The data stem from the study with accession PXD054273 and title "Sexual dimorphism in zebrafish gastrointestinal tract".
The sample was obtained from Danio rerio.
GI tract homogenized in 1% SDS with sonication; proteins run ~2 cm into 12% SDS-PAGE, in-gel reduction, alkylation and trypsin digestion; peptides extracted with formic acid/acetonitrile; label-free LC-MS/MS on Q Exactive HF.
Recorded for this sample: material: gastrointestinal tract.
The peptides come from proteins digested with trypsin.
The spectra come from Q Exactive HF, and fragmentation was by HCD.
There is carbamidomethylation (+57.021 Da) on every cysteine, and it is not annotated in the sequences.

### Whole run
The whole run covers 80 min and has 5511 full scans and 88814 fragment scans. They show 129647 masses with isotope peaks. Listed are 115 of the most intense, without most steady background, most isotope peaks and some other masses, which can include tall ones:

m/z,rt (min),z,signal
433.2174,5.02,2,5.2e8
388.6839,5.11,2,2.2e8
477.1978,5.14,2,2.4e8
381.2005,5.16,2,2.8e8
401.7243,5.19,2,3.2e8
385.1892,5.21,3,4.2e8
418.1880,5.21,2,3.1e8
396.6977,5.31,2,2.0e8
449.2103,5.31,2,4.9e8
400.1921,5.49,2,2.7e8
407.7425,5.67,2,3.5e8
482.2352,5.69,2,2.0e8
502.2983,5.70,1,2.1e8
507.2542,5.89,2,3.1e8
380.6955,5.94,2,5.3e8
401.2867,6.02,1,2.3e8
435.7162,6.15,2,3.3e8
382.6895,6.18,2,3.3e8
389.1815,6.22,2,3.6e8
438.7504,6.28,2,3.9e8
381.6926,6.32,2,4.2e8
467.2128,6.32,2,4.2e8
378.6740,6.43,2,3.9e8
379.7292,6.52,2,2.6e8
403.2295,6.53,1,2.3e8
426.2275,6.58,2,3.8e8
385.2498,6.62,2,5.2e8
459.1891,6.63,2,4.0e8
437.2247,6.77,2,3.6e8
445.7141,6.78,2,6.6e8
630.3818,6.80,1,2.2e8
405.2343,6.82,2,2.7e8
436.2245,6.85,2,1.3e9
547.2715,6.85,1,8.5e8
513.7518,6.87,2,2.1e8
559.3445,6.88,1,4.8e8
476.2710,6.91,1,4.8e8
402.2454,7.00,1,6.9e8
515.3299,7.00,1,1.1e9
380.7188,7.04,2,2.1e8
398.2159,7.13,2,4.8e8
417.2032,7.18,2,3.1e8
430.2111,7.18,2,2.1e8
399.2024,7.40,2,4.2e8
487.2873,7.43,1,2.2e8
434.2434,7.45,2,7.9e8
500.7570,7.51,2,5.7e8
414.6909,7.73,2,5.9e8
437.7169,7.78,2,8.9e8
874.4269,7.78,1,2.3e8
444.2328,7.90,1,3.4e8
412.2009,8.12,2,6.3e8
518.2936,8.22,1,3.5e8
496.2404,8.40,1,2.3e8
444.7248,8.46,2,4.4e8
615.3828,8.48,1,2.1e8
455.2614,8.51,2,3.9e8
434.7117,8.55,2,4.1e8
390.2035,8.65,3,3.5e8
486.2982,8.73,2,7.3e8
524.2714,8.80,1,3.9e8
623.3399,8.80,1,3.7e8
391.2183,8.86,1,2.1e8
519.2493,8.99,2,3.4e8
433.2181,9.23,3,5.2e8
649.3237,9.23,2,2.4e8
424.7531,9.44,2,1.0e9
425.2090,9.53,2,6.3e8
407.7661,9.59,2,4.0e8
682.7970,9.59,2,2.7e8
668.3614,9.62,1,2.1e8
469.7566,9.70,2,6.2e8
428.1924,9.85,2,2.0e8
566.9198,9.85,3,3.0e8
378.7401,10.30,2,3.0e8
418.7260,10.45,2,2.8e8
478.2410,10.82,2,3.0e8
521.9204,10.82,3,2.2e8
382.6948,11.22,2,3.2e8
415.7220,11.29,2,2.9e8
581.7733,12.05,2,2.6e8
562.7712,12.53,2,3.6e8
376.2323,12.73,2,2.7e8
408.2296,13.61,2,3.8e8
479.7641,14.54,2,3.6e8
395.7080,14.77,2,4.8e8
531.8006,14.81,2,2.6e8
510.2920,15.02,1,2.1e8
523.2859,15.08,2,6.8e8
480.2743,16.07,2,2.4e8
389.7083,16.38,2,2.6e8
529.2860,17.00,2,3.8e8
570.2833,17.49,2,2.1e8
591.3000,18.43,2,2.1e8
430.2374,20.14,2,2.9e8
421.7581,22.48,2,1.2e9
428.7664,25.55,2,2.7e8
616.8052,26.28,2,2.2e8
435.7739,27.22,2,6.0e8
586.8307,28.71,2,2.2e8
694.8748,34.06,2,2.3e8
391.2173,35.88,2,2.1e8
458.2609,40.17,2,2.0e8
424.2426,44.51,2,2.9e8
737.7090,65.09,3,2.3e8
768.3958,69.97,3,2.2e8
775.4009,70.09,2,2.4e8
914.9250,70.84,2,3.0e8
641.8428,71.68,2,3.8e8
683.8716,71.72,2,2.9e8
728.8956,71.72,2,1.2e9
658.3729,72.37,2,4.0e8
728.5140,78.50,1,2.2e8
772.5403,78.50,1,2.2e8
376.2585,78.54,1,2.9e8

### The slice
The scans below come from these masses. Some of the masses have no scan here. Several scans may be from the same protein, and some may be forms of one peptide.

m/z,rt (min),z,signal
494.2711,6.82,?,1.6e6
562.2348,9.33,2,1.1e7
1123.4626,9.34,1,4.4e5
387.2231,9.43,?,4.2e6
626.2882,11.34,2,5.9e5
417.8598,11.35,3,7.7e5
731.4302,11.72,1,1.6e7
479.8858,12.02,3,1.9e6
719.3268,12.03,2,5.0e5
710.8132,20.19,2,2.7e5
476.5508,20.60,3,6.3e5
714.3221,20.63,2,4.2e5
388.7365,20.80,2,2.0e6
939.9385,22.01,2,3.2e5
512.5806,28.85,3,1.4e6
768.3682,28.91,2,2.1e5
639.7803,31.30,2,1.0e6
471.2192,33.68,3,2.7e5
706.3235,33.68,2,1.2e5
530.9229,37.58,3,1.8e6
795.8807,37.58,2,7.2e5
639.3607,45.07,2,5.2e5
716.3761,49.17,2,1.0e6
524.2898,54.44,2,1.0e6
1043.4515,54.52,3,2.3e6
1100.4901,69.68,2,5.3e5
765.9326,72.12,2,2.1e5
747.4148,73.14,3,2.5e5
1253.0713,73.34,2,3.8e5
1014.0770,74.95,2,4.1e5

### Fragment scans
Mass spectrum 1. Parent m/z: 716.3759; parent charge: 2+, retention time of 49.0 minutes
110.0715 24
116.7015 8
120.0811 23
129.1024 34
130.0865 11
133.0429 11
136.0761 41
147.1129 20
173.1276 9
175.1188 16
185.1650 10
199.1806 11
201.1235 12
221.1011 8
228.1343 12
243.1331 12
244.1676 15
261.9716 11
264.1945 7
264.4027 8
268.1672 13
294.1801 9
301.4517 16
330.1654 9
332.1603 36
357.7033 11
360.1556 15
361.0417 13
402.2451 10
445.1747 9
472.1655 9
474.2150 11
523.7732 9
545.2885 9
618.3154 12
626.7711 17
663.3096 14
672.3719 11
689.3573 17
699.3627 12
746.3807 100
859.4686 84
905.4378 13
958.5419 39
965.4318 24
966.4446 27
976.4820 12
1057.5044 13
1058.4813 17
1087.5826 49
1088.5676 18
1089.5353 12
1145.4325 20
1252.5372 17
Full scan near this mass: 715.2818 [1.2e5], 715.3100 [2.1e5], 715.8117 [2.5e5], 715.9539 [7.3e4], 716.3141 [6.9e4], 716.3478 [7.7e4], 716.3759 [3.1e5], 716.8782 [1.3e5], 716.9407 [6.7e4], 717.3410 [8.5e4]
Matched peaks:
m/z 175.1188: y1
m/z 330.1654: internal-SIE
m/z 402.2451: y3
m/z 474.2150: b5
m/z 618.3154: y5
m/z 689.3573: y6
m/z 746.3807: y7
m/z 859.4686: y8
m/z 958.5419: y9
m/z 1087.5826: y10
First choice: GSSIEVIGAESLNR - 99%
Source protein: Protein-glucosylgalactosylhydroxylysine glucosidase (pgghg, A0JMP0)

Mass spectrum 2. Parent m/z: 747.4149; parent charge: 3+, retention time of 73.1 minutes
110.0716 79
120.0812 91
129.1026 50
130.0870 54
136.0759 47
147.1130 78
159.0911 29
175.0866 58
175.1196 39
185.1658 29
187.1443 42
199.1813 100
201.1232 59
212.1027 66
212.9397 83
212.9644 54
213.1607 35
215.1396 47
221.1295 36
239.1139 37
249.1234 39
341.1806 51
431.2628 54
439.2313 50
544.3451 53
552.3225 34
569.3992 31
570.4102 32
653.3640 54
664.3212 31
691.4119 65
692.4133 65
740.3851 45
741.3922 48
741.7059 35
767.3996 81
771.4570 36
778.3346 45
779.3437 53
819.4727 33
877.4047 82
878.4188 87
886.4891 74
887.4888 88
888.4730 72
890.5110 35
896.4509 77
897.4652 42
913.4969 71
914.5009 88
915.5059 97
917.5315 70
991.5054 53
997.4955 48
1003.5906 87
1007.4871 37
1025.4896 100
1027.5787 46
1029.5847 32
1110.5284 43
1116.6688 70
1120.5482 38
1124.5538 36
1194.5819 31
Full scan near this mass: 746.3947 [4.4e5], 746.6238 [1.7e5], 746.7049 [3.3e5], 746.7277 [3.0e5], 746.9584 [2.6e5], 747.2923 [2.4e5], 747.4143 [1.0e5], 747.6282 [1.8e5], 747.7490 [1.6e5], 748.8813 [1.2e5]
Matched peaks:
m/z 110.0716: imm(H)
m/z 136.0759: imm(Y)
m/z 175.1196: y1
m/z 201.1232: b2
m/z 439.2313: y3
m/z 552.3225: y4
m/z 653.3640: y5
m/z 767.3996: y6
m/z 890.5110: b9
m/z 896.4509: y7
m/z 915.5059: y16++
m/z 1003.5906: b10
m/z 1007.4871: y8-H2O
m/z 1025.4896: y8
m/z 1116.6688: b11
m/z 1124.5538: y9
First choice: VTLPVHVSGILVEENTIYTR - 99%
Source protein: Mucin-5B (muc2.1, A0AC58IXE6)

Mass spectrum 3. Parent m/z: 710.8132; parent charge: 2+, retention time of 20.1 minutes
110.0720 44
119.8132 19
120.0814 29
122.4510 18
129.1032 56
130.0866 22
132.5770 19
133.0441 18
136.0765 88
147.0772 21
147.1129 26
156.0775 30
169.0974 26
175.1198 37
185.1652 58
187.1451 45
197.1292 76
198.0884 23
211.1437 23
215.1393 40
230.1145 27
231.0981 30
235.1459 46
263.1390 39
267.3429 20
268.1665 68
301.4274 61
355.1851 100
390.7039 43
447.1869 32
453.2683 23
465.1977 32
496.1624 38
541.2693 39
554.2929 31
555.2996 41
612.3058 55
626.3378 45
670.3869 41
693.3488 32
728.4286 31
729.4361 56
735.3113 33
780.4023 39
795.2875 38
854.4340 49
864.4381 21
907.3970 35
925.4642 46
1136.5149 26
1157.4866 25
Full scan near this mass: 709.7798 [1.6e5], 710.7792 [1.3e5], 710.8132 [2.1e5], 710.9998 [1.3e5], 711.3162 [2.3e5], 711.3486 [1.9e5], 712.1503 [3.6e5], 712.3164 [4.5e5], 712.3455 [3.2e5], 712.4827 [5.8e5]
Matched peaks:
m/z 110.0720: imm(H)
m/z 133.0441: imm(C(cam))
m/z 175.1198: y1
m/z 496.1624: b4
m/z 626.3378: y5
m/z 795.2875: b8
m/z 854.4340: y8
m/z 925.4642: y9
First choice: [Gln->pyro-Glu]-QCSHAGGNPPAWR - 90%
Source protein: Mucin-5B (muc2.1, A0AC58IXE6)

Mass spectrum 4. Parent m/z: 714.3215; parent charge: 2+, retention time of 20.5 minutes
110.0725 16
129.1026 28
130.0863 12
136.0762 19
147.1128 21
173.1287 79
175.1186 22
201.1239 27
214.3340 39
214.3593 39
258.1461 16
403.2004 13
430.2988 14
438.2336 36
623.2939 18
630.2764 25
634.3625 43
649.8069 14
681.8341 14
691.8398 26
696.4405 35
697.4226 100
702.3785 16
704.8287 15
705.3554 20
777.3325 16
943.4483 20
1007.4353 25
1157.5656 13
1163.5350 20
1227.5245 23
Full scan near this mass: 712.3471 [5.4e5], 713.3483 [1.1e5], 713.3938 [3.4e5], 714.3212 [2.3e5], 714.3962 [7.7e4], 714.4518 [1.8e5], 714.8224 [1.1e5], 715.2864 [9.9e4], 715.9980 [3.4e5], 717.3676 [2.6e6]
Matched peaks:
m/z 110.0725: imm(H)
m/z 136.0762: imm(Y)
m/z 173.1287: a2
m/z 175.1186: y1
m/z 201.1239: b2
m/z 258.1461: b3
m/z 403.2004: b4-H2O
m/z 630.2764: y5
m/z 777.3325: y6
m/z 1007.4353: y8
m/z 1227.5245: y10
First choice: TVGYTEFGNM[Oxidation]HR - 99%
Source protein: Mucin-5B (muc2.1, A0AC58IXE6)

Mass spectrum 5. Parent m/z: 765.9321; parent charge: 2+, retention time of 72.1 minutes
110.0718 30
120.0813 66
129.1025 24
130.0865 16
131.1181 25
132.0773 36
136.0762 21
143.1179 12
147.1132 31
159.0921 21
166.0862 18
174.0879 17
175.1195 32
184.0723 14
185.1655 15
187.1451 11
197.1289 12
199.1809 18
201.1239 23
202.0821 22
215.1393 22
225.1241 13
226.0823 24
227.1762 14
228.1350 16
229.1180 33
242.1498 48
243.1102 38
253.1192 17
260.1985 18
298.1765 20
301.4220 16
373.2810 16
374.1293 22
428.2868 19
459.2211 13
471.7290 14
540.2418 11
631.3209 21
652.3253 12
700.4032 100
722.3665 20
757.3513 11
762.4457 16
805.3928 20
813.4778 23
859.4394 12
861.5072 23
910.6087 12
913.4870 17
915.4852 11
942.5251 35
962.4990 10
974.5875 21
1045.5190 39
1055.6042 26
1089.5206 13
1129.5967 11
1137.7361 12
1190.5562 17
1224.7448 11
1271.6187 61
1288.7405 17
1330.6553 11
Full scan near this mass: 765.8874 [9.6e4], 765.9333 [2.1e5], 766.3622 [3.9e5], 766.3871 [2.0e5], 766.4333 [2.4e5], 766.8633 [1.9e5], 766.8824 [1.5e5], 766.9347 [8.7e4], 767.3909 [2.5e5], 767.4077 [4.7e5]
Matched peaks:
m/z 129.1025: y1-H2O
m/z 130.0865: y1-NH3
m/z 147.1132: y1
m/z 226.0823: b2-NH3
m/z 243.1102: b2
m/z 260.1985: y2
m/z 373.2810: y3
m/z 540.2418: b5-NH3
m/z 700.4032: y12-NH3++
m/z 762.4457: y6
m/z 861.5072: y7
m/z 974.5875: y8
m/z 1045.5190: b9
m/z 1288.7405: y11
First choice: NQSNLLVM[Oxidation]EILLK - 99%
Source protein: Protein-glucosylgalactosylhydroxylysine glucosidase (pgghg, A0JMP0)

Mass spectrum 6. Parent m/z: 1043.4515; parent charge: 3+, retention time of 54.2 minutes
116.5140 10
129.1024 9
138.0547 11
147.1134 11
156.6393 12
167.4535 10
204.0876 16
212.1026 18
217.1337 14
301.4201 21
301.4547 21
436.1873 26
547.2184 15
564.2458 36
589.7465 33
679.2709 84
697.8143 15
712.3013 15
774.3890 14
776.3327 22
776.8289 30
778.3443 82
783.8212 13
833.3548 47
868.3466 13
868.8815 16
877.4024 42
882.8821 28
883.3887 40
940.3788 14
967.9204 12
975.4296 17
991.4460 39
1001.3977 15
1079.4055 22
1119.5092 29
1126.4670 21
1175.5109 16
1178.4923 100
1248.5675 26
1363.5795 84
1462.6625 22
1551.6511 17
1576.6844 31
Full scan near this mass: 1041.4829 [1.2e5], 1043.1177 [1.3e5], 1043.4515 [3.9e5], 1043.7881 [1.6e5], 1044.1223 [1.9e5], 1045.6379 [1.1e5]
Matched peaks:
m/z 129.1024: y1-H2O
m/z 147.1134: y1
m/z 212.1026: internal-PN
m/z 436.1873: y3
m/z 547.2184: y4-NH3
m/z 564.2458: y4
m/z 589.7465: b10++
m/z 679.2709: y5
m/z 774.3890: b7
m/z 776.3327: b13++
m/z 776.8289: b13++ isotope
m/z 778.3443: y6
m/z 833.3548: b14++
m/z 877.4024: y7
m/z 882.8821: b15++
m/z 883.3887: b15++ isotope
m/z 975.4296: y16++
m/z 991.4460: y8
m/z 1119.5092: y9
m/z 1175.5109: b20++
m/z 1178.4923: b10
m/z 1248.5675: y10
m/z 1363.5795: y11
m/z 1462.6625: y12
m/z 1551.6511: b13
m/z 1576.6844: y13
First choice: VPNPTHQCEDPFENVDEQNVVDQCEK via the M+1 peak - 99%
Source protein: Mucin-5B (muc2.1, A0AC58IXE6)

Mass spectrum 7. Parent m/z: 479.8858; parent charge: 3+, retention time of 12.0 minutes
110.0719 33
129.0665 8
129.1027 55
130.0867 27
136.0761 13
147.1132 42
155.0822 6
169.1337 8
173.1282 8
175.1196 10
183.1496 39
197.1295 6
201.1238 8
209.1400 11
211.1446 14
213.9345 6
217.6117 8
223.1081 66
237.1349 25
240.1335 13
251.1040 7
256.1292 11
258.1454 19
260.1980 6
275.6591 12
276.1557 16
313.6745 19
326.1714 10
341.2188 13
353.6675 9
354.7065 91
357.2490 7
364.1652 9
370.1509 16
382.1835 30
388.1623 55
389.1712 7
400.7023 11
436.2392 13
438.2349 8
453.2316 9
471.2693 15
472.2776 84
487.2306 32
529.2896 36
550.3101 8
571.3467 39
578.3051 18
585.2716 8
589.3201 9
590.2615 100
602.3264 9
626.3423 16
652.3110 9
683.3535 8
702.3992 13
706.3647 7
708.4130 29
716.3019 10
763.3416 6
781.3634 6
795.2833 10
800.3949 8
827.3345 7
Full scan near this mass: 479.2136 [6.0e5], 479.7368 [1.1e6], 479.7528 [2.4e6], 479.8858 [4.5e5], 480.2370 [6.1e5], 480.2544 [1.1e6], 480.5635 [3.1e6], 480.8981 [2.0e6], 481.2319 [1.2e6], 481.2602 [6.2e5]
Matched peaks:
m/z 110.0719: imm(H)
m/z 175.1196: y1
m/z 313.6745: y5++
m/z 529.2896: y4
m/z 626.3423: y5
m/z 795.2833: b8-NH3
First choice: QCSHAGGNPPAWR - 90%
Source protein: Mucin-5B (muc2.1, A0AC58IXE6)
Another precursor seems to contribute: TGPIPECGK, 2+, precursor 479.74. Ions: y1 147.1132, b3 256.1292, y3 364.1652, y5 590.2615, y7 800.3949

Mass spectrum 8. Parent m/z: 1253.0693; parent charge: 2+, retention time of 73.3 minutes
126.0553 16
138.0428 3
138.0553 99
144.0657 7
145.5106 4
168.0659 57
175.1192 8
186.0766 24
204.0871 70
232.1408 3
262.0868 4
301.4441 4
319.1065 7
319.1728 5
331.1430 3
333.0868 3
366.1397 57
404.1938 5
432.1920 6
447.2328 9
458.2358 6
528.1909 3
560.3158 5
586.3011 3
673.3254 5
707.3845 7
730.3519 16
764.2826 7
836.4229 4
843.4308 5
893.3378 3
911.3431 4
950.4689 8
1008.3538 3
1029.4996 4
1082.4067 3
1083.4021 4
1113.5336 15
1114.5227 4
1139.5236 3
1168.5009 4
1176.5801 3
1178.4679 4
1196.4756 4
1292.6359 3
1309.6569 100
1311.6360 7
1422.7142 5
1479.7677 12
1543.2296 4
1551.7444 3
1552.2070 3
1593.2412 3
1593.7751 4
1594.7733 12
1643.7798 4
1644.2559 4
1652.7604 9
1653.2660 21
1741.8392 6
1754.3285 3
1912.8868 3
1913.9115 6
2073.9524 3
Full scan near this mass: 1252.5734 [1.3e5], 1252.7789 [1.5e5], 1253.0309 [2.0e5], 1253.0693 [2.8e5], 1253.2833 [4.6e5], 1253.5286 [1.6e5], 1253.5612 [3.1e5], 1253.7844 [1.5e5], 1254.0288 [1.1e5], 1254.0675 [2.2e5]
Matched peaks:
m/z 175.1192: y1
m/z 232.1408: y2
m/z 262.0868: b2
m/z 319.1065: b3
m/z 319.1728: y3
m/z 331.1430: internal-CGL
m/z 333.0868: internal-CGD
m/z 404.1938: a4
m/z 432.1920: b4
m/z 447.2328: y4
m/z 560.3158: y5
m/z 707.3845: y6
m/z 764.2826: b7
m/z 836.4229: y7
m/z 893.3378: b8-H2O
m/z 911.3431: b8
m/z 950.4689: y8
m/z 1008.3538: b9-H2O
m/z 1083.4021: b10
m/z 1113.5336: y9
m/z 1178.4679: b11-H2O
m/z 1196.4756: b11
m/z 1292.6359: y11-NH3
m/z 1309.6569: y11
m/z 1479.7677: y13
m/z 1594.7733: y14
m/z 1741.8392: y15
m/z 1913.9115: y17
m/z 2073.9524: y18
First choice: TCGLCGDFN[Deamidated]GIPVYNEFIQSGR - 90%
Source protein: Mucin-5B (muc2.1, A0AC58IXE6)

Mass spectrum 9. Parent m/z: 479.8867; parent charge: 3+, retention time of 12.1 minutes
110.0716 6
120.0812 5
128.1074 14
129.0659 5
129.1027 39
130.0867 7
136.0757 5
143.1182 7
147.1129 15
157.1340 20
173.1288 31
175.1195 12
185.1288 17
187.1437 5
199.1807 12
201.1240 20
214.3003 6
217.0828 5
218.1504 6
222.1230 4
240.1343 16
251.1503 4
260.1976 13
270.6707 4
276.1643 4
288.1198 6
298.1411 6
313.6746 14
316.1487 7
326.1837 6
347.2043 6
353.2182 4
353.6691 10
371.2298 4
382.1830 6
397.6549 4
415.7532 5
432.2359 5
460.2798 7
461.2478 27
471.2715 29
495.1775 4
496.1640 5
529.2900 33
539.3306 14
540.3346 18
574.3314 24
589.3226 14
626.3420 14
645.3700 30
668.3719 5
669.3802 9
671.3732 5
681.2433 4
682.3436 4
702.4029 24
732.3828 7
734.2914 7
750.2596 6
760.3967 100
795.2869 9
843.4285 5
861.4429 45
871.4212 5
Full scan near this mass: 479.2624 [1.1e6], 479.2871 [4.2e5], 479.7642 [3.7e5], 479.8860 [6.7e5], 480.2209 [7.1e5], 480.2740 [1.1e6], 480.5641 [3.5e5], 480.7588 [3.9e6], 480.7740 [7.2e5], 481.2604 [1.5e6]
The same precursor as scan 7 and at about the same time. The peaks in common include that scan's y1, y4, y5 and y5++.
Matched peaks:
m/z 110.0716: imm(H)
m/z 175.1195: y1
m/z 313.6746: y5++
m/z 397.6549: b8-H2O++
m/z 432.2359: y3
m/z 495.1775: b4-H2O
m/z 496.1640: b4-NH3
m/z 529.2900: y4
m/z 626.3420: y5
m/z 681.2433: b7-NH3
m/z 795.2869: b8-NH3
First choice: QCSHAGGNPPAWR - 90%
Source protein: Mucin-5B (muc2.1, A0AC58IXE6)

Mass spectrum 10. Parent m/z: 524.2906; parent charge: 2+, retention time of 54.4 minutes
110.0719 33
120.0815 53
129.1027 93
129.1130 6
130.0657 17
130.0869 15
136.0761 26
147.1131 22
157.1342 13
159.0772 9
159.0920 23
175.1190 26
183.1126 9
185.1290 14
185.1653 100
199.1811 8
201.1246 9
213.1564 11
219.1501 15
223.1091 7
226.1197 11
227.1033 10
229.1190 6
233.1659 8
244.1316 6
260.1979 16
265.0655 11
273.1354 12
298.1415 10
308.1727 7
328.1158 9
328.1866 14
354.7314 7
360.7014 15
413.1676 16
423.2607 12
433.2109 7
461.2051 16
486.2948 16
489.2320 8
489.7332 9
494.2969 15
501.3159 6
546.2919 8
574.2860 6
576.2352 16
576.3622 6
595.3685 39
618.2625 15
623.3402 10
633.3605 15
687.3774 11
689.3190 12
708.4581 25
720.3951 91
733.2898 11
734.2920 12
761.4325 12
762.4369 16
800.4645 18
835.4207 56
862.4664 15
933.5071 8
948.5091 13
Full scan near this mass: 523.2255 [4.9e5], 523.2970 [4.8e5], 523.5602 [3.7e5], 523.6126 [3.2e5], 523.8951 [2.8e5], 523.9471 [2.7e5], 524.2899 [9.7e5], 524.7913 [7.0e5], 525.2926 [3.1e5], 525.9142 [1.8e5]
Matched peaks:
m/z 129.1027: y1-H2O
m/z 130.0869: y1-NH3
m/z 136.0761: imm(Y)
m/z 147.1131: y1
m/z 185.1653: a2
m/z 213.1564: b2
m/z 260.1979: y2
m/z 298.1415: internal-PEA
m/z 328.1866: b3
m/z 360.7014: y6++
m/z 413.1676: internal-DPEA
m/z 423.2607: y3
m/z 461.2051: internal-PEAY
m/z 494.2969: y4
m/z 574.2860: internal-PEAYI
m/z 623.3402: y5
m/z 720.3951: y6
m/z 835.4207: y7
m/z 948.5091: y8
First choice: VLDPEAYIK - 99%
Source protein: Mucin-5B (muc2.1, A0AC58IXE6)

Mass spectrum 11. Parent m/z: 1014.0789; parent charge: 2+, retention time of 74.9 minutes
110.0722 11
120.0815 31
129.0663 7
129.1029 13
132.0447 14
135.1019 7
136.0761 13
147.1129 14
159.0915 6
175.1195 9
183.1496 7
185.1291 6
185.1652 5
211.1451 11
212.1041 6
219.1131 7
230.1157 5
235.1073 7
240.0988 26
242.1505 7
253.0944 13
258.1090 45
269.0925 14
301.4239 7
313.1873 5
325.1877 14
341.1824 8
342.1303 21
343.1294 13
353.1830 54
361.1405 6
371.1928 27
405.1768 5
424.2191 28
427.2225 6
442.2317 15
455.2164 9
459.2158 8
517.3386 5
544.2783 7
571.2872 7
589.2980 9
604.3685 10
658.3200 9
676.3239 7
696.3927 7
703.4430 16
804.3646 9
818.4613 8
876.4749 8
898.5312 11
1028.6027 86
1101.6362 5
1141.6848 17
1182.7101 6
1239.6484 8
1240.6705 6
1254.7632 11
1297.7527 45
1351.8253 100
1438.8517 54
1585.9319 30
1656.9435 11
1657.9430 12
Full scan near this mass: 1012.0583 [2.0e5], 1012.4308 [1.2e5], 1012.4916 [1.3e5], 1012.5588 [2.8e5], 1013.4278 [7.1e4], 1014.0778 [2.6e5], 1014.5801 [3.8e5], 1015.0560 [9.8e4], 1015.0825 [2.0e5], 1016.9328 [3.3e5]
Matched peaks:
m/z 120.0815: imm(F)
m/z 129.1029: y1-H2O
m/z 147.1129: y1
m/z 183.1496: internal-PL-CO
m/z 185.1291: internal-LA
m/z 211.1451: internal-PL
m/z 219.1131: internal-AF
m/z 230.1157: a2
m/z 235.1073: internal-FS
m/z 240.0988: b2-H2O
m/z 242.1505: internal-QL
m/z 258.1090: b2
m/z 313.1873: internal-QLA
m/z 353.1830: b3-H2O
m/z 371.1928: b3
m/z 424.2191: b4-H2O
m/z 442.2317: b4
m/z 517.3386: y5
m/z 571.2872: b5-H2O
m/z 589.2980: b5
m/z 604.3685: y6
m/z 658.3200: b6-H2O
m/z 676.3239: b6
m/z 703.4430: y7
m/z 818.4613: y8
m/z 1028.6027: y10
m/z 1141.6848: y11
m/z 1254.7632: y12
m/z 1351.8253: y13
m/z 1438.8517: y14
m/z 1585.9319: y15
m/z 1656.9435: y16
m/z 1657.9430: y16 isotope
First choice: EQLAFSPLLPLDVSALSVK - 99%
Source protein: Protein-glucosylgalactosylhydroxylysine glucosidase (pgghg, A0JMP0)

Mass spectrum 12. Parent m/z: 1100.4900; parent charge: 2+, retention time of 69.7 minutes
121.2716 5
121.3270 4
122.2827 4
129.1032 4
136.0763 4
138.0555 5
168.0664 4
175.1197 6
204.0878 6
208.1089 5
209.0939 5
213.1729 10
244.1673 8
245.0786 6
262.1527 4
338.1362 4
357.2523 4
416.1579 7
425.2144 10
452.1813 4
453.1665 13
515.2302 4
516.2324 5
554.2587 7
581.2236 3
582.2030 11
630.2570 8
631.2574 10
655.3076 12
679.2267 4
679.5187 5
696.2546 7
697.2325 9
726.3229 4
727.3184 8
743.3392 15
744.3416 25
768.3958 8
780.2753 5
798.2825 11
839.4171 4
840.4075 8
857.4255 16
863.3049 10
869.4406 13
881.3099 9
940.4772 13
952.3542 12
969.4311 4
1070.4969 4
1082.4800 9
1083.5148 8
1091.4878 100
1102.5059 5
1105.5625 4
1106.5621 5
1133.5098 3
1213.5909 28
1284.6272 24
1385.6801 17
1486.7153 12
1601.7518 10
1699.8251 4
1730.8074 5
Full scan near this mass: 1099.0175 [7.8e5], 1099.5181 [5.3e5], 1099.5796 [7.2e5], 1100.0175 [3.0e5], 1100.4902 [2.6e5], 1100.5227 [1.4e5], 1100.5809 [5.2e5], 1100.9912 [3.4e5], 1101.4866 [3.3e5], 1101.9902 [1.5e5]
Matched peaks:
m/z 136.0763: imm(Y)
m/z 175.1197: y1
m/z 208.1089: b2-H2O
m/z 209.0939: b2-NH3
m/z 245.0786: internal-ED
m/z 262.1527: y2
m/z 338.1362: b3-NH3
m/z 425.2144: y3
m/z 452.1813: b4-H2O
m/z 453.1665: b4-NH3
m/z 554.2587: y4
m/z 581.2236: b5-H2O
m/z 582.2030: b5-NH3
m/z 655.3076: y5
m/z 696.2546: b6-H2O
m/z 697.2325: b6-NH3
m/z 768.3958: y6
m/z 798.2825: b7-NH3
m/z 869.4406: y7
m/z 940.4772: y8
m/z 1082.4800: b10-H2O
m/z 1091.4878: parent-H2O++
m/z 1213.5909: y10
m/z 1284.6272: y11
m/z 1385.6801: y12
m/z 1486.7153: y13
m/z 1601.7518: y14
m/z 1730.8074: y15
First choice: QPEDEDTTALCATLTEYSR - 99%
Source protein: Mucin-5B (muc2.1, A0AC58IXE6)

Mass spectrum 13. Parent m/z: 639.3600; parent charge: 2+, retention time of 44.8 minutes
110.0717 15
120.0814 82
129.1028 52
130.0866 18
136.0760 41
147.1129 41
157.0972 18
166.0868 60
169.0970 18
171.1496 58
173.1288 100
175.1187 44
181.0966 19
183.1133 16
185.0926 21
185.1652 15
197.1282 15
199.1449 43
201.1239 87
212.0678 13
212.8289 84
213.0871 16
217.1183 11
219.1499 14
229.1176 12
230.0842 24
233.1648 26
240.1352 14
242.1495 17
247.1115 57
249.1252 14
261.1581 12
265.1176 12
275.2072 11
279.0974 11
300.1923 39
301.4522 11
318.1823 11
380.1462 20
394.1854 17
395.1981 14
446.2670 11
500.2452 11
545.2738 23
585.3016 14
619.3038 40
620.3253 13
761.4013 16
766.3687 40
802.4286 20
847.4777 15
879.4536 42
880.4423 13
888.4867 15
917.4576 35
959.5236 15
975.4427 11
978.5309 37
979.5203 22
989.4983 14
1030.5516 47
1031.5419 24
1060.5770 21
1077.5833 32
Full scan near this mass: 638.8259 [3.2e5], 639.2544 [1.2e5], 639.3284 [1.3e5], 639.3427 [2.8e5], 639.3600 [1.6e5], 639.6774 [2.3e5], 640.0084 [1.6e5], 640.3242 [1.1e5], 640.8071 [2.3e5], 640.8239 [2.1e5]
Matched peaks:
m/z 120.0814: imm(F)
m/z 129.1028: y1-H2O
m/z 130.0866: y1-NH3
m/z 147.1129: y1
m/z 173.1288: a2
m/z 183.1133: b2-H2O
m/z 201.1239: b2
m/z 275.2072: y2
m/z 300.1923: b3
m/z 619.3038: y5
m/z 766.3687: y6
m/z 879.4536: y7
m/z 888.4867: b8
m/z 978.5309: y8
m/z 1060.5770: y9-NH3
m/z 1077.5833: y9
First choice: SIVVLFDNDKK - 99%
Source protein: Mucin-5B (muc2.1, A0AC58IXE6)

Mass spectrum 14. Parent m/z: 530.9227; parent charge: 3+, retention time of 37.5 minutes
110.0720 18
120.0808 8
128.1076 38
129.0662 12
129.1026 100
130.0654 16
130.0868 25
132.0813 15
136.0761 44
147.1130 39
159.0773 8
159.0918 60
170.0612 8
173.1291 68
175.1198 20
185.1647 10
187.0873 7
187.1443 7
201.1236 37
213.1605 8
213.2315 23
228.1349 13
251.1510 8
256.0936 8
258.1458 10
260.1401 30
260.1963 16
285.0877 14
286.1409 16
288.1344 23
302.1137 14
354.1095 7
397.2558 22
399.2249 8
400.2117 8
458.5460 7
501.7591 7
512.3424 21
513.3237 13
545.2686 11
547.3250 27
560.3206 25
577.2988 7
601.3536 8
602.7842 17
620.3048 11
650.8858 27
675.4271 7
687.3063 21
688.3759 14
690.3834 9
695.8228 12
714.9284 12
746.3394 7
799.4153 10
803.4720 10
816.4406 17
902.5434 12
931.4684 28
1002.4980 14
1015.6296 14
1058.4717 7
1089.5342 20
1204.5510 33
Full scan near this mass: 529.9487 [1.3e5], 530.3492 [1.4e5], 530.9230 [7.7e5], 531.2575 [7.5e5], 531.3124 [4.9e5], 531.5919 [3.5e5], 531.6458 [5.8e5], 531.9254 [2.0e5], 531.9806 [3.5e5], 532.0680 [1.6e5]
Matched peaks:
m/z 110.0720: imm(H)
m/z 129.1026: y1-H2O
m/z 130.0868: y1-NH3
m/z 136.0761: imm(Y)
m/z 147.1130: y1
m/z 159.0773: internal-SA
m/z 159.0918: imm(W)
m/z 173.1291: a2
m/z 201.1236: b2
m/z 251.1510: internal-HI
m/z 260.1401: internal-TW-CO
m/z 260.1963: y2
m/z 288.1344: internal-TW
m/z 302.1137: internal-WD
m/z 397.2558: y3
m/z 400.2117: y6-NH3++
m/z 501.7591: y8++
m/z 545.2686: y9++
m/z 560.3206: y4
m/z 602.7842: y10++
m/z 687.3063: y11-NH3++
m/z 688.3759: y5
m/z 695.8228: y11++
m/z 746.3394: y12++
m/z 799.4153: y6-NH3
m/z 816.4406: y6
m/z 931.4684: y7
m/z 1002.4980: y8
m/z 1089.5342: y9
m/z 1204.5510: y10
First choice: VTWDSADQQYHIK - 99%
Source protein: Protein-glucosylgalactosylhydroxylysine glucosidase (pgghg, A0JMP0)

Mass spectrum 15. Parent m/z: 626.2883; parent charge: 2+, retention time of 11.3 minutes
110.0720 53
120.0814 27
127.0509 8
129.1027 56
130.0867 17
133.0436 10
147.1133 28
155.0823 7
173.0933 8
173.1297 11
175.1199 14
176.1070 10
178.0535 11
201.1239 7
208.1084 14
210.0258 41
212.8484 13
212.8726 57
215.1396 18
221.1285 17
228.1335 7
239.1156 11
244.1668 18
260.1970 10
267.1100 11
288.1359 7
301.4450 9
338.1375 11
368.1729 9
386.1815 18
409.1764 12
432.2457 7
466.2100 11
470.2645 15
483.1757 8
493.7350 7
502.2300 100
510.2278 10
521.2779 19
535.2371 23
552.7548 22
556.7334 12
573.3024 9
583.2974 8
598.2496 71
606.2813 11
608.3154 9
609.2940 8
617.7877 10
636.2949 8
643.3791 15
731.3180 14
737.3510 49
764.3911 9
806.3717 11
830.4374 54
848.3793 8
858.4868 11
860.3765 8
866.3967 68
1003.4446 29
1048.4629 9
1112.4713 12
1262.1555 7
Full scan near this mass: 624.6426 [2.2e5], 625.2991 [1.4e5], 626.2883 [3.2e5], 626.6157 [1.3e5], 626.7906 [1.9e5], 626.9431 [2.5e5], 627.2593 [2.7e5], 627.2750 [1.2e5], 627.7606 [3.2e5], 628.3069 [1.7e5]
Matched peaks:
m/z 110.0720: imm(H)
m/z 120.0814: imm(F)
m/z 129.1027: y1-H2O
m/z 130.0867: y1-NH3
m/z 133.0436: imm(C(cam))
m/z 147.1133: y1
m/z 221.1285: a2
m/z 260.1970: y2
m/z 368.1729: b3-H2O
m/z 386.1815: b3
m/z 502.2300: y8++
m/z 521.2779: y4
m/z 552.7548: y9++
m/z 636.2949: y5
m/z 737.3510: y6
m/z 848.3793: y7-H2O
m/z 866.3967: y7
m/z 1003.4446: y8
First choice: FTHETDTCLK - 99%
Source protein: Mucin-5B (muc2.1, A0AC58IXE6)

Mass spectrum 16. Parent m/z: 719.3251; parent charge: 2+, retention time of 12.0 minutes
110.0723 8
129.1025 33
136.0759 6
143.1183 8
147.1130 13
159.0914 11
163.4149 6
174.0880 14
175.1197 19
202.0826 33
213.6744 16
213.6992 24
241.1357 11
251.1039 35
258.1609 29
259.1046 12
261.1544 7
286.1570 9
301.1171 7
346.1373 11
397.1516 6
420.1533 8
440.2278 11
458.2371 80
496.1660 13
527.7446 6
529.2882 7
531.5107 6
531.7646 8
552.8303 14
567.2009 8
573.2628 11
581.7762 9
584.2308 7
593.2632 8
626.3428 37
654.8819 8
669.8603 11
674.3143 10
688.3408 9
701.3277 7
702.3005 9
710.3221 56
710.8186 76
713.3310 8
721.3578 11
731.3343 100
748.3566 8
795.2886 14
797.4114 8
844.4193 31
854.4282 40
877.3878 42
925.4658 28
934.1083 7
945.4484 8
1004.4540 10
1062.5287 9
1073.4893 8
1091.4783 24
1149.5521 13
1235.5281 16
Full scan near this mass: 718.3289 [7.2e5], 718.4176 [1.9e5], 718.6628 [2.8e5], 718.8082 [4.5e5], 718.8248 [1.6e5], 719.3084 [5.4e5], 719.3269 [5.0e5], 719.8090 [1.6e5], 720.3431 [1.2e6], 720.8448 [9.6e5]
Same neutral mass as scan 7, in a different charge state and at about the same time. Recurring here: scan 7's y1, y4 and y5.
Matched peaks:
m/z 110.0723: imm(H)
m/z 159.0914: imm(W)
m/z 175.1197: y1
m/z 496.1660: b4-NH3
m/z 529.2882: y4
m/z 531.7646: y10++
m/z 567.2009: b5-NH3
m/z 584.2308: b5
m/z 626.3428: y5
m/z 710.3221: parent-H2O++
m/z 710.8186: parent-NH3++
m/z 795.2886: b8-NH3
m/z 797.4114: y7
m/z 854.4282: y8
m/z 925.4658: y9
m/z 1062.5287: y10
m/z 1149.5521: y11
First choice: QCSHAGGNPPAWR - 99%
Source protein: Mucin-5B (muc2.1, A0AC58IXE6)

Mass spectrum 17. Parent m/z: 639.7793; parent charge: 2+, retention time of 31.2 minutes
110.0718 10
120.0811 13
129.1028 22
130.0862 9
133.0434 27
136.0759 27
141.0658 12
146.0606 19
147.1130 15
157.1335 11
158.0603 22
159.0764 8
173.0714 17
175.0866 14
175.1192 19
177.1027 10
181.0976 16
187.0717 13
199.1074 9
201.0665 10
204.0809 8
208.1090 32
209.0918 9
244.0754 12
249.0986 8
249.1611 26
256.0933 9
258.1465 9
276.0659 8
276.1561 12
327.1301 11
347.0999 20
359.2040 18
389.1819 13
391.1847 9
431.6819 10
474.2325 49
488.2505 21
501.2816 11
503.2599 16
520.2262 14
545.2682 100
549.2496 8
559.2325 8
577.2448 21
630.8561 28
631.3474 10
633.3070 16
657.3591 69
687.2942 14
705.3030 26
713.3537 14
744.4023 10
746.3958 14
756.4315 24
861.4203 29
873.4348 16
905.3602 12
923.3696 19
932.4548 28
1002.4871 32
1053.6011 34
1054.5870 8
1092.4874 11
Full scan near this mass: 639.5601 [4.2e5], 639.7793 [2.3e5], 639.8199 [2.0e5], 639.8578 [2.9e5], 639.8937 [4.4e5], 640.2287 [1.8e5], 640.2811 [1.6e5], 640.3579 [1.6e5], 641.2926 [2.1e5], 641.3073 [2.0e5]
Matched peaks:
m/z 129.1028: y1-H2O
m/z 130.0862: y1-NH3
m/z 133.0434: imm(C(cam))
m/z 147.1130: y1
m/z 159.0764: a2
m/z 187.0717: b2
m/z 258.1465: y2-H2O
m/z 276.1561: y2
m/z 347.0999: b3
m/z 391.1847: y3
m/z 520.2262: y4
m/z 633.3070: y5
m/z 746.3958: y6
m/z 861.4203: y7
m/z 932.4548: y8
m/z 1092.4874: y9
First choice: ADCADLLEDEK - 99%
Source protein: Mucin-5B (muc2.1, A0AC58IXE6)

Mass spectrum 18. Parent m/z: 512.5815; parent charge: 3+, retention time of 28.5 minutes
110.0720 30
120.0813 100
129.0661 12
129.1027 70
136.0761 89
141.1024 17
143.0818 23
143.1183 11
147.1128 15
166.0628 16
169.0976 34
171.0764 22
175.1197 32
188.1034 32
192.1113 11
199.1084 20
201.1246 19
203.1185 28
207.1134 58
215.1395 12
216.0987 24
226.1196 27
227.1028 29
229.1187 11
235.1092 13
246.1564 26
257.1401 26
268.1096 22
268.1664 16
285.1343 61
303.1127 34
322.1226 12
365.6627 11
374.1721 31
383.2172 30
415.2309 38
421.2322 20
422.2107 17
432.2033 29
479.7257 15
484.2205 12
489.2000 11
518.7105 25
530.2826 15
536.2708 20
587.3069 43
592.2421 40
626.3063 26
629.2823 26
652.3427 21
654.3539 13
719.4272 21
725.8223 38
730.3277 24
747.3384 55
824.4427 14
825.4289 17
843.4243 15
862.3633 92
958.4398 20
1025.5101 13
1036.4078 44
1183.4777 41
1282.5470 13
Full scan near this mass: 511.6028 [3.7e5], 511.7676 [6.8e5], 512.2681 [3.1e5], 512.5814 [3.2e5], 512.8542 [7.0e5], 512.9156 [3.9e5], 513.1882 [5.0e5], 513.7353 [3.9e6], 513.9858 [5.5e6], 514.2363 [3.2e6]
Matched peaks:
m/z 110.0720: imm(H)
m/z 120.0813: imm(F)
m/z 129.1027: y1-H2O
m/z 136.0761: imm(Y)
m/z 147.1128: y1
m/z 257.1401: a2
m/z 285.1343: b2
m/z 374.1721: internal-PEF
m/z 415.2309: y4
m/z 489.2000: internal-PEFD
m/z 626.3063: y11++
m/z 629.2823: b11-H2O++
m/z 1025.5101: y9
First choice: FHPEFDGYKPGNK - 90%
Source protein: Protein-glucosylgalactosylhydroxylysine glucosidase (pgghg, A0JMP0)

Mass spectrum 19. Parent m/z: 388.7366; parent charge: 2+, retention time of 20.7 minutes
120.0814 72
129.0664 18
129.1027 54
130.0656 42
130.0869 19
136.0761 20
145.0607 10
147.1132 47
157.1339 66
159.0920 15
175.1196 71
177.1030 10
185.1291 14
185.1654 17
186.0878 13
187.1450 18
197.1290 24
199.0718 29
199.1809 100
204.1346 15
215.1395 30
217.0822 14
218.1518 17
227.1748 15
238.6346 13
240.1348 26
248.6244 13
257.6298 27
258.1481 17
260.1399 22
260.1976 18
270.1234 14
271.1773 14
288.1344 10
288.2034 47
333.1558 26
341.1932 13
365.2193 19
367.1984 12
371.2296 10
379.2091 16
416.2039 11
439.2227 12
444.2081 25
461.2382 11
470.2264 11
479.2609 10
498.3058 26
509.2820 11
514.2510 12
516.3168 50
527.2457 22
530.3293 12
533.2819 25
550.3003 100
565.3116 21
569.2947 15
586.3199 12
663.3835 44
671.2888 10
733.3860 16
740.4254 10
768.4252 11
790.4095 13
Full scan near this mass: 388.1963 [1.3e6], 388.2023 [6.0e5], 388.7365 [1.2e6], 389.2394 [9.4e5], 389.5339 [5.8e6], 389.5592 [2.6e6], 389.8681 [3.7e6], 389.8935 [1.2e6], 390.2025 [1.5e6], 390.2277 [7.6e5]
Matched peaks:
m/z 120.0814: imm(F)
m/z 129.1027: y1-H2O
m/z 130.0869: y1-NH3
m/z 147.1132: y1
m/z 199.1809: a2
m/z 218.1518: y2
m/z 227.1748: b2
m/z 240.1348: y4++
m/z 333.1558: internal-ANF
m/z 365.2193: y3
m/z 479.2609: y4
m/z 550.3003: y5
m/z 663.3835: y6
First choice: IIANFAK - 95%
Source protein: AMP deaminase 3b isoform X1 (ampd3b, A0AC58HSV6)

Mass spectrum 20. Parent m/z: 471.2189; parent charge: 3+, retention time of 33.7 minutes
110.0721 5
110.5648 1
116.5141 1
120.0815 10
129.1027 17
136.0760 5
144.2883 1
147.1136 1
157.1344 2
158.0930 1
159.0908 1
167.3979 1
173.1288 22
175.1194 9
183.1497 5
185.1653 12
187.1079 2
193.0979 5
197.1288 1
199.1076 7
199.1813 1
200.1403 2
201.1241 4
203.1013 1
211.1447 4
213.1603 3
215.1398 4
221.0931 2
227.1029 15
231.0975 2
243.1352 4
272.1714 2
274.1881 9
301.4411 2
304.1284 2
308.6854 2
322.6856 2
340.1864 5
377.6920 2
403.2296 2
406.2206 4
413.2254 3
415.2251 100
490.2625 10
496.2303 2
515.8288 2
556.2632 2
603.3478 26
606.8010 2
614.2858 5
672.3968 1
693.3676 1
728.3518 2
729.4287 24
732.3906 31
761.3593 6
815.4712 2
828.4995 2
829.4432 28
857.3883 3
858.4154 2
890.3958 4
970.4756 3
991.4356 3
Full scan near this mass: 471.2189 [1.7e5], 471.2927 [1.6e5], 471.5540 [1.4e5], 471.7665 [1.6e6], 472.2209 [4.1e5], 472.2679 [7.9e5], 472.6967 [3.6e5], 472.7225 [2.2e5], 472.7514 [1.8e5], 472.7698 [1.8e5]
Against scan 4, this peptide measures about 15.99 Da lighter. Recurring here: scan 4's b2 and y1. Shifted by that mass: scan 4's y5 to 614.2858, y8 to 991.4356.
Matched peaks:
m/z 110.0721: imm(H)
m/z 120.0815: imm(F)
m/z 136.0760: imm(Y)
m/z 158.0930: y1-NH3
m/z 173.1288: a2
m/z 175.1194: y1
m/z 201.1241: b2
m/z 496.2303: y8++
m/z 614.2858: y5
m/z 761.3593: y6
m/z 890.3958: y7
m/z 991.4356: y8
First choice: TVGYTEFGNMHR - 99%
Source protein: Mucin-5B (muc2.1, A0AC58IXE6)
Another precursor seems to contribute: IPELSEVR, 2+, precursor 471.77. Ions: b2 211.1447, y2 274.1881, b3 340.1864, y3 403.2296, y4 490.2625, y5 603.3478, y6 732.3906, y7 829.4432

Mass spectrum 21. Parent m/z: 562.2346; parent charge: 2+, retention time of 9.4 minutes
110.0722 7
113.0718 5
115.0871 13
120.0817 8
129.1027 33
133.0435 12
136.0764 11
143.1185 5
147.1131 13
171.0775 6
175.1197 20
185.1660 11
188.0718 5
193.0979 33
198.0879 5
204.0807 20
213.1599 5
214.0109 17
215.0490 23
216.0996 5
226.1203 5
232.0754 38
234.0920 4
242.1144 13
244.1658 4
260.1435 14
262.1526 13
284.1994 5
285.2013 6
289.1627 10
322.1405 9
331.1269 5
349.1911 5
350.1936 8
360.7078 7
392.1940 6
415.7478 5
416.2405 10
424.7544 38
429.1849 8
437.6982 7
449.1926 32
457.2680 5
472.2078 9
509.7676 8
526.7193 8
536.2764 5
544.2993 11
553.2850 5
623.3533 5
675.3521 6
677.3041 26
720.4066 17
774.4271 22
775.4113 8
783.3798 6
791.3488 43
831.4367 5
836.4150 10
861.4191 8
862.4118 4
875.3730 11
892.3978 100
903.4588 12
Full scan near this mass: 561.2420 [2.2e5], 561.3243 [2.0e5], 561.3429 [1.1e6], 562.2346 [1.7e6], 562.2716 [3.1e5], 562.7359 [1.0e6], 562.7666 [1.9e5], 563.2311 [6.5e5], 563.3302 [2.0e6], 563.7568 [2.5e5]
Matched peaks:
m/z 133.0435: imm(C(cam))
m/z 175.1197: y1
m/z 204.0807: a2
m/z 232.0754: b2
m/z 289.1627: y2
m/z 331.1269: internal-TND
m/z 437.6982: y7-H2O++
m/z 449.1926: y3
m/z 526.7193: y8++
m/z 677.3041: y5
m/z 791.3488: y6
m/z 875.3730: y7-NH3
m/z 892.3978: y7
First choice: ACTNDLCNR - 99%
Source protein: Mucin-5B (muc2.1, A0AC58IXE6)

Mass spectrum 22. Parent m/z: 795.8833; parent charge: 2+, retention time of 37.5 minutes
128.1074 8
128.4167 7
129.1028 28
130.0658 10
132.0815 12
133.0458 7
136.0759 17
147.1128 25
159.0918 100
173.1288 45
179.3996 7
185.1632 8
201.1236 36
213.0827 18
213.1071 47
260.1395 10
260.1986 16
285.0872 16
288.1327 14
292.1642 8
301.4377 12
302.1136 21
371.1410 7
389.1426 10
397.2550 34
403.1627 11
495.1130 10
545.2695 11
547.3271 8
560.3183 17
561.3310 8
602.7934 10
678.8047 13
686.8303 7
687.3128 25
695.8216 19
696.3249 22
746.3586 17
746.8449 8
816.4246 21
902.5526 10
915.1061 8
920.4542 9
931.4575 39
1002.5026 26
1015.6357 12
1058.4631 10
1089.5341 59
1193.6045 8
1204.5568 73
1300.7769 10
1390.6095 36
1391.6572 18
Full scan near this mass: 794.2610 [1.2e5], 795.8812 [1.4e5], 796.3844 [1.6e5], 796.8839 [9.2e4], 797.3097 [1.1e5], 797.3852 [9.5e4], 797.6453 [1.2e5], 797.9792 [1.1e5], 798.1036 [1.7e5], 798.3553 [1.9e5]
Same neutral mass as scan 14, at another charge and at about the same time. The peaks in common include scan 14's y3, y4, y7, y8, y9, y9++, y10 and y11++.
Matched peaks:
m/z 129.1028: y1-H2O
m/z 136.0759: imm(Y)
m/z 147.1128: y1
m/z 159.0918: imm(W)
m/z 173.1288: a2
m/z 201.1236: b2
m/z 260.1395: internal-TW-CO
m/z 260.1986: y2
m/z 288.1327: internal-TW
m/z 302.1136: internal-WD
m/z 389.1426: internal-WDS
m/z 397.2550: y3
m/z 403.1627: internal-TWD
m/z 545.2695: y9++
m/z 560.3183: y4
m/z 687.3128: y11-NH3++
m/z 695.8216: y11++
m/z 696.3249: y11++ isotope
m/z 931.4575: y7
m/z 1002.5026: y8
m/z 1089.5341: y9
m/z 1204.5568: y10
First choice: VTWDSADQQYHIK - 99%
Source protein: Protein-glucosylgalactosylhydroxylysine glucosidase (pgghg, A0JMP0)

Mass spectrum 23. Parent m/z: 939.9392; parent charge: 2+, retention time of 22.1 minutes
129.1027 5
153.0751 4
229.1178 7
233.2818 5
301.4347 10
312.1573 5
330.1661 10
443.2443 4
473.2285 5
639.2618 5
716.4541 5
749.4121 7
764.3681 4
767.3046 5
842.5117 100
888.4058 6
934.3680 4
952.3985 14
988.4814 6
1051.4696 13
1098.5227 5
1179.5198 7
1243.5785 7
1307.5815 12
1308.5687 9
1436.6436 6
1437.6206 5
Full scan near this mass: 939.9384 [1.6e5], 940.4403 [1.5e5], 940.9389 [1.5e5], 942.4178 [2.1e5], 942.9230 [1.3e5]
Matched peaks:
m/z 129.1027: y1-H2O
m/z 229.1178: b2
m/z 312.1573: b3-H2O
m/z 330.1661: b3
m/z 443.2443: b4
m/z 639.2618: y5
m/z 767.3046: y6
m/z 952.3985: y8
m/z 1051.4696: y9
m/z 1179.5198: y10
m/z 1243.5785: y12-CH4SO
m/z 1307.5815: y12
m/z 1436.6436: y13
First choice: VETLEGAQVNAQQM[Oxidation]GCK - 99%
Source protein: Protein-glucosylgalactosylhydroxylysine glucosidase (pgghg, A0JMP0)

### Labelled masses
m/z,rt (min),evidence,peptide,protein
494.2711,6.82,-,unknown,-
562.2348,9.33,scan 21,ACTNDLCNR,muc2.1
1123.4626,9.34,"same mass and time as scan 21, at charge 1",ACTNDLCNR,muc2.1
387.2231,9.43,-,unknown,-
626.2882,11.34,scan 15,FTHETDTCLK,muc2.1
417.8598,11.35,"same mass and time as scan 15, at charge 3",FTHETDTCLK,muc2.1
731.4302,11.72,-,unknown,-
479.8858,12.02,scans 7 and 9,QCSHAGGNPPAWR,muc2.1
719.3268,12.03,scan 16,QCSHAGGNPPAWR,muc2.1
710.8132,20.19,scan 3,[Gln->pyro-Glu]-QCSHAGGNPPAWR,muc2.1
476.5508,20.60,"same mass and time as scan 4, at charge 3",TVGYTEFGNM[Oxidation]HR,muc2.1
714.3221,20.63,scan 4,TVGYTEFGNM[Oxidation]HR,muc2.1
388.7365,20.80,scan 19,IIANFAK,ampd3b
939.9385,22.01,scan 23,VETLEGAQVNAQQM[Oxidation]GCK,pgghg
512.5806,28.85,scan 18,FHPEFDGYKPGNK,pgghg
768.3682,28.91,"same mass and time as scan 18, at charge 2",FHPEFDGYKPGNK,pgghg
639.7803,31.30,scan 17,ADCADLLEDEK,muc2.1
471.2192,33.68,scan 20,TVGYTEFGNMHR,muc2.1
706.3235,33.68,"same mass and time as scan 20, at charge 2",TVGYTEFGNMHR,muc2.1
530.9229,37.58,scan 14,VTWDSADQQYHIK,pgghg
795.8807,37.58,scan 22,VTWDSADQQYHIK,pgghg
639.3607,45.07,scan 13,SIVVLFDNDKK,muc2.1
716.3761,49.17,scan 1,GSSIEVIGAESLNR,pgghg
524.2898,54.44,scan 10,VLDPEAYIK,muc2.1
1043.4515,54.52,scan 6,VPNPTHQCEDPFENVDEQNVVDQCEK via the M+1 peak,muc2.1
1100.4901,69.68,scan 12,QPEDEDTTALCATLTEYSR,muc2.1
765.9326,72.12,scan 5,NQSNLLVM[Oxidation]EILLK,pgghg
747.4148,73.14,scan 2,VTLPVHVSGILVEENTIYTR,muc2.1
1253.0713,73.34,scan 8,TCGLCGDFN[Deamidated]GIPVYNEFIQSGR,muc2.1
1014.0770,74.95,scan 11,EQLAFSPLLPLDVSALSVK,pgghg

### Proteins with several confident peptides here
- Scans 1, 5, 11, 14, 18, 22 and 23: 6 peptides of Protein-glucosylgalactosylhydroxylysine glucosidase (pgghg, A0JMP0). These scans cover residues 64-76, 196-209, 284-300, 369-381, 442-454 and 565-583 of its 655 residues.
- Scans 2, 3, 4, 6, 7, 8, 9, 10, 12, 13, 15, 16, 17, 20 and 21: 11 peptides of Mucin-5B (muc2.1, A0AC58IXE6). These scans cover residues 113-132, 161-220, 223-233, 240-289 and 438-458 of its 3308 residues.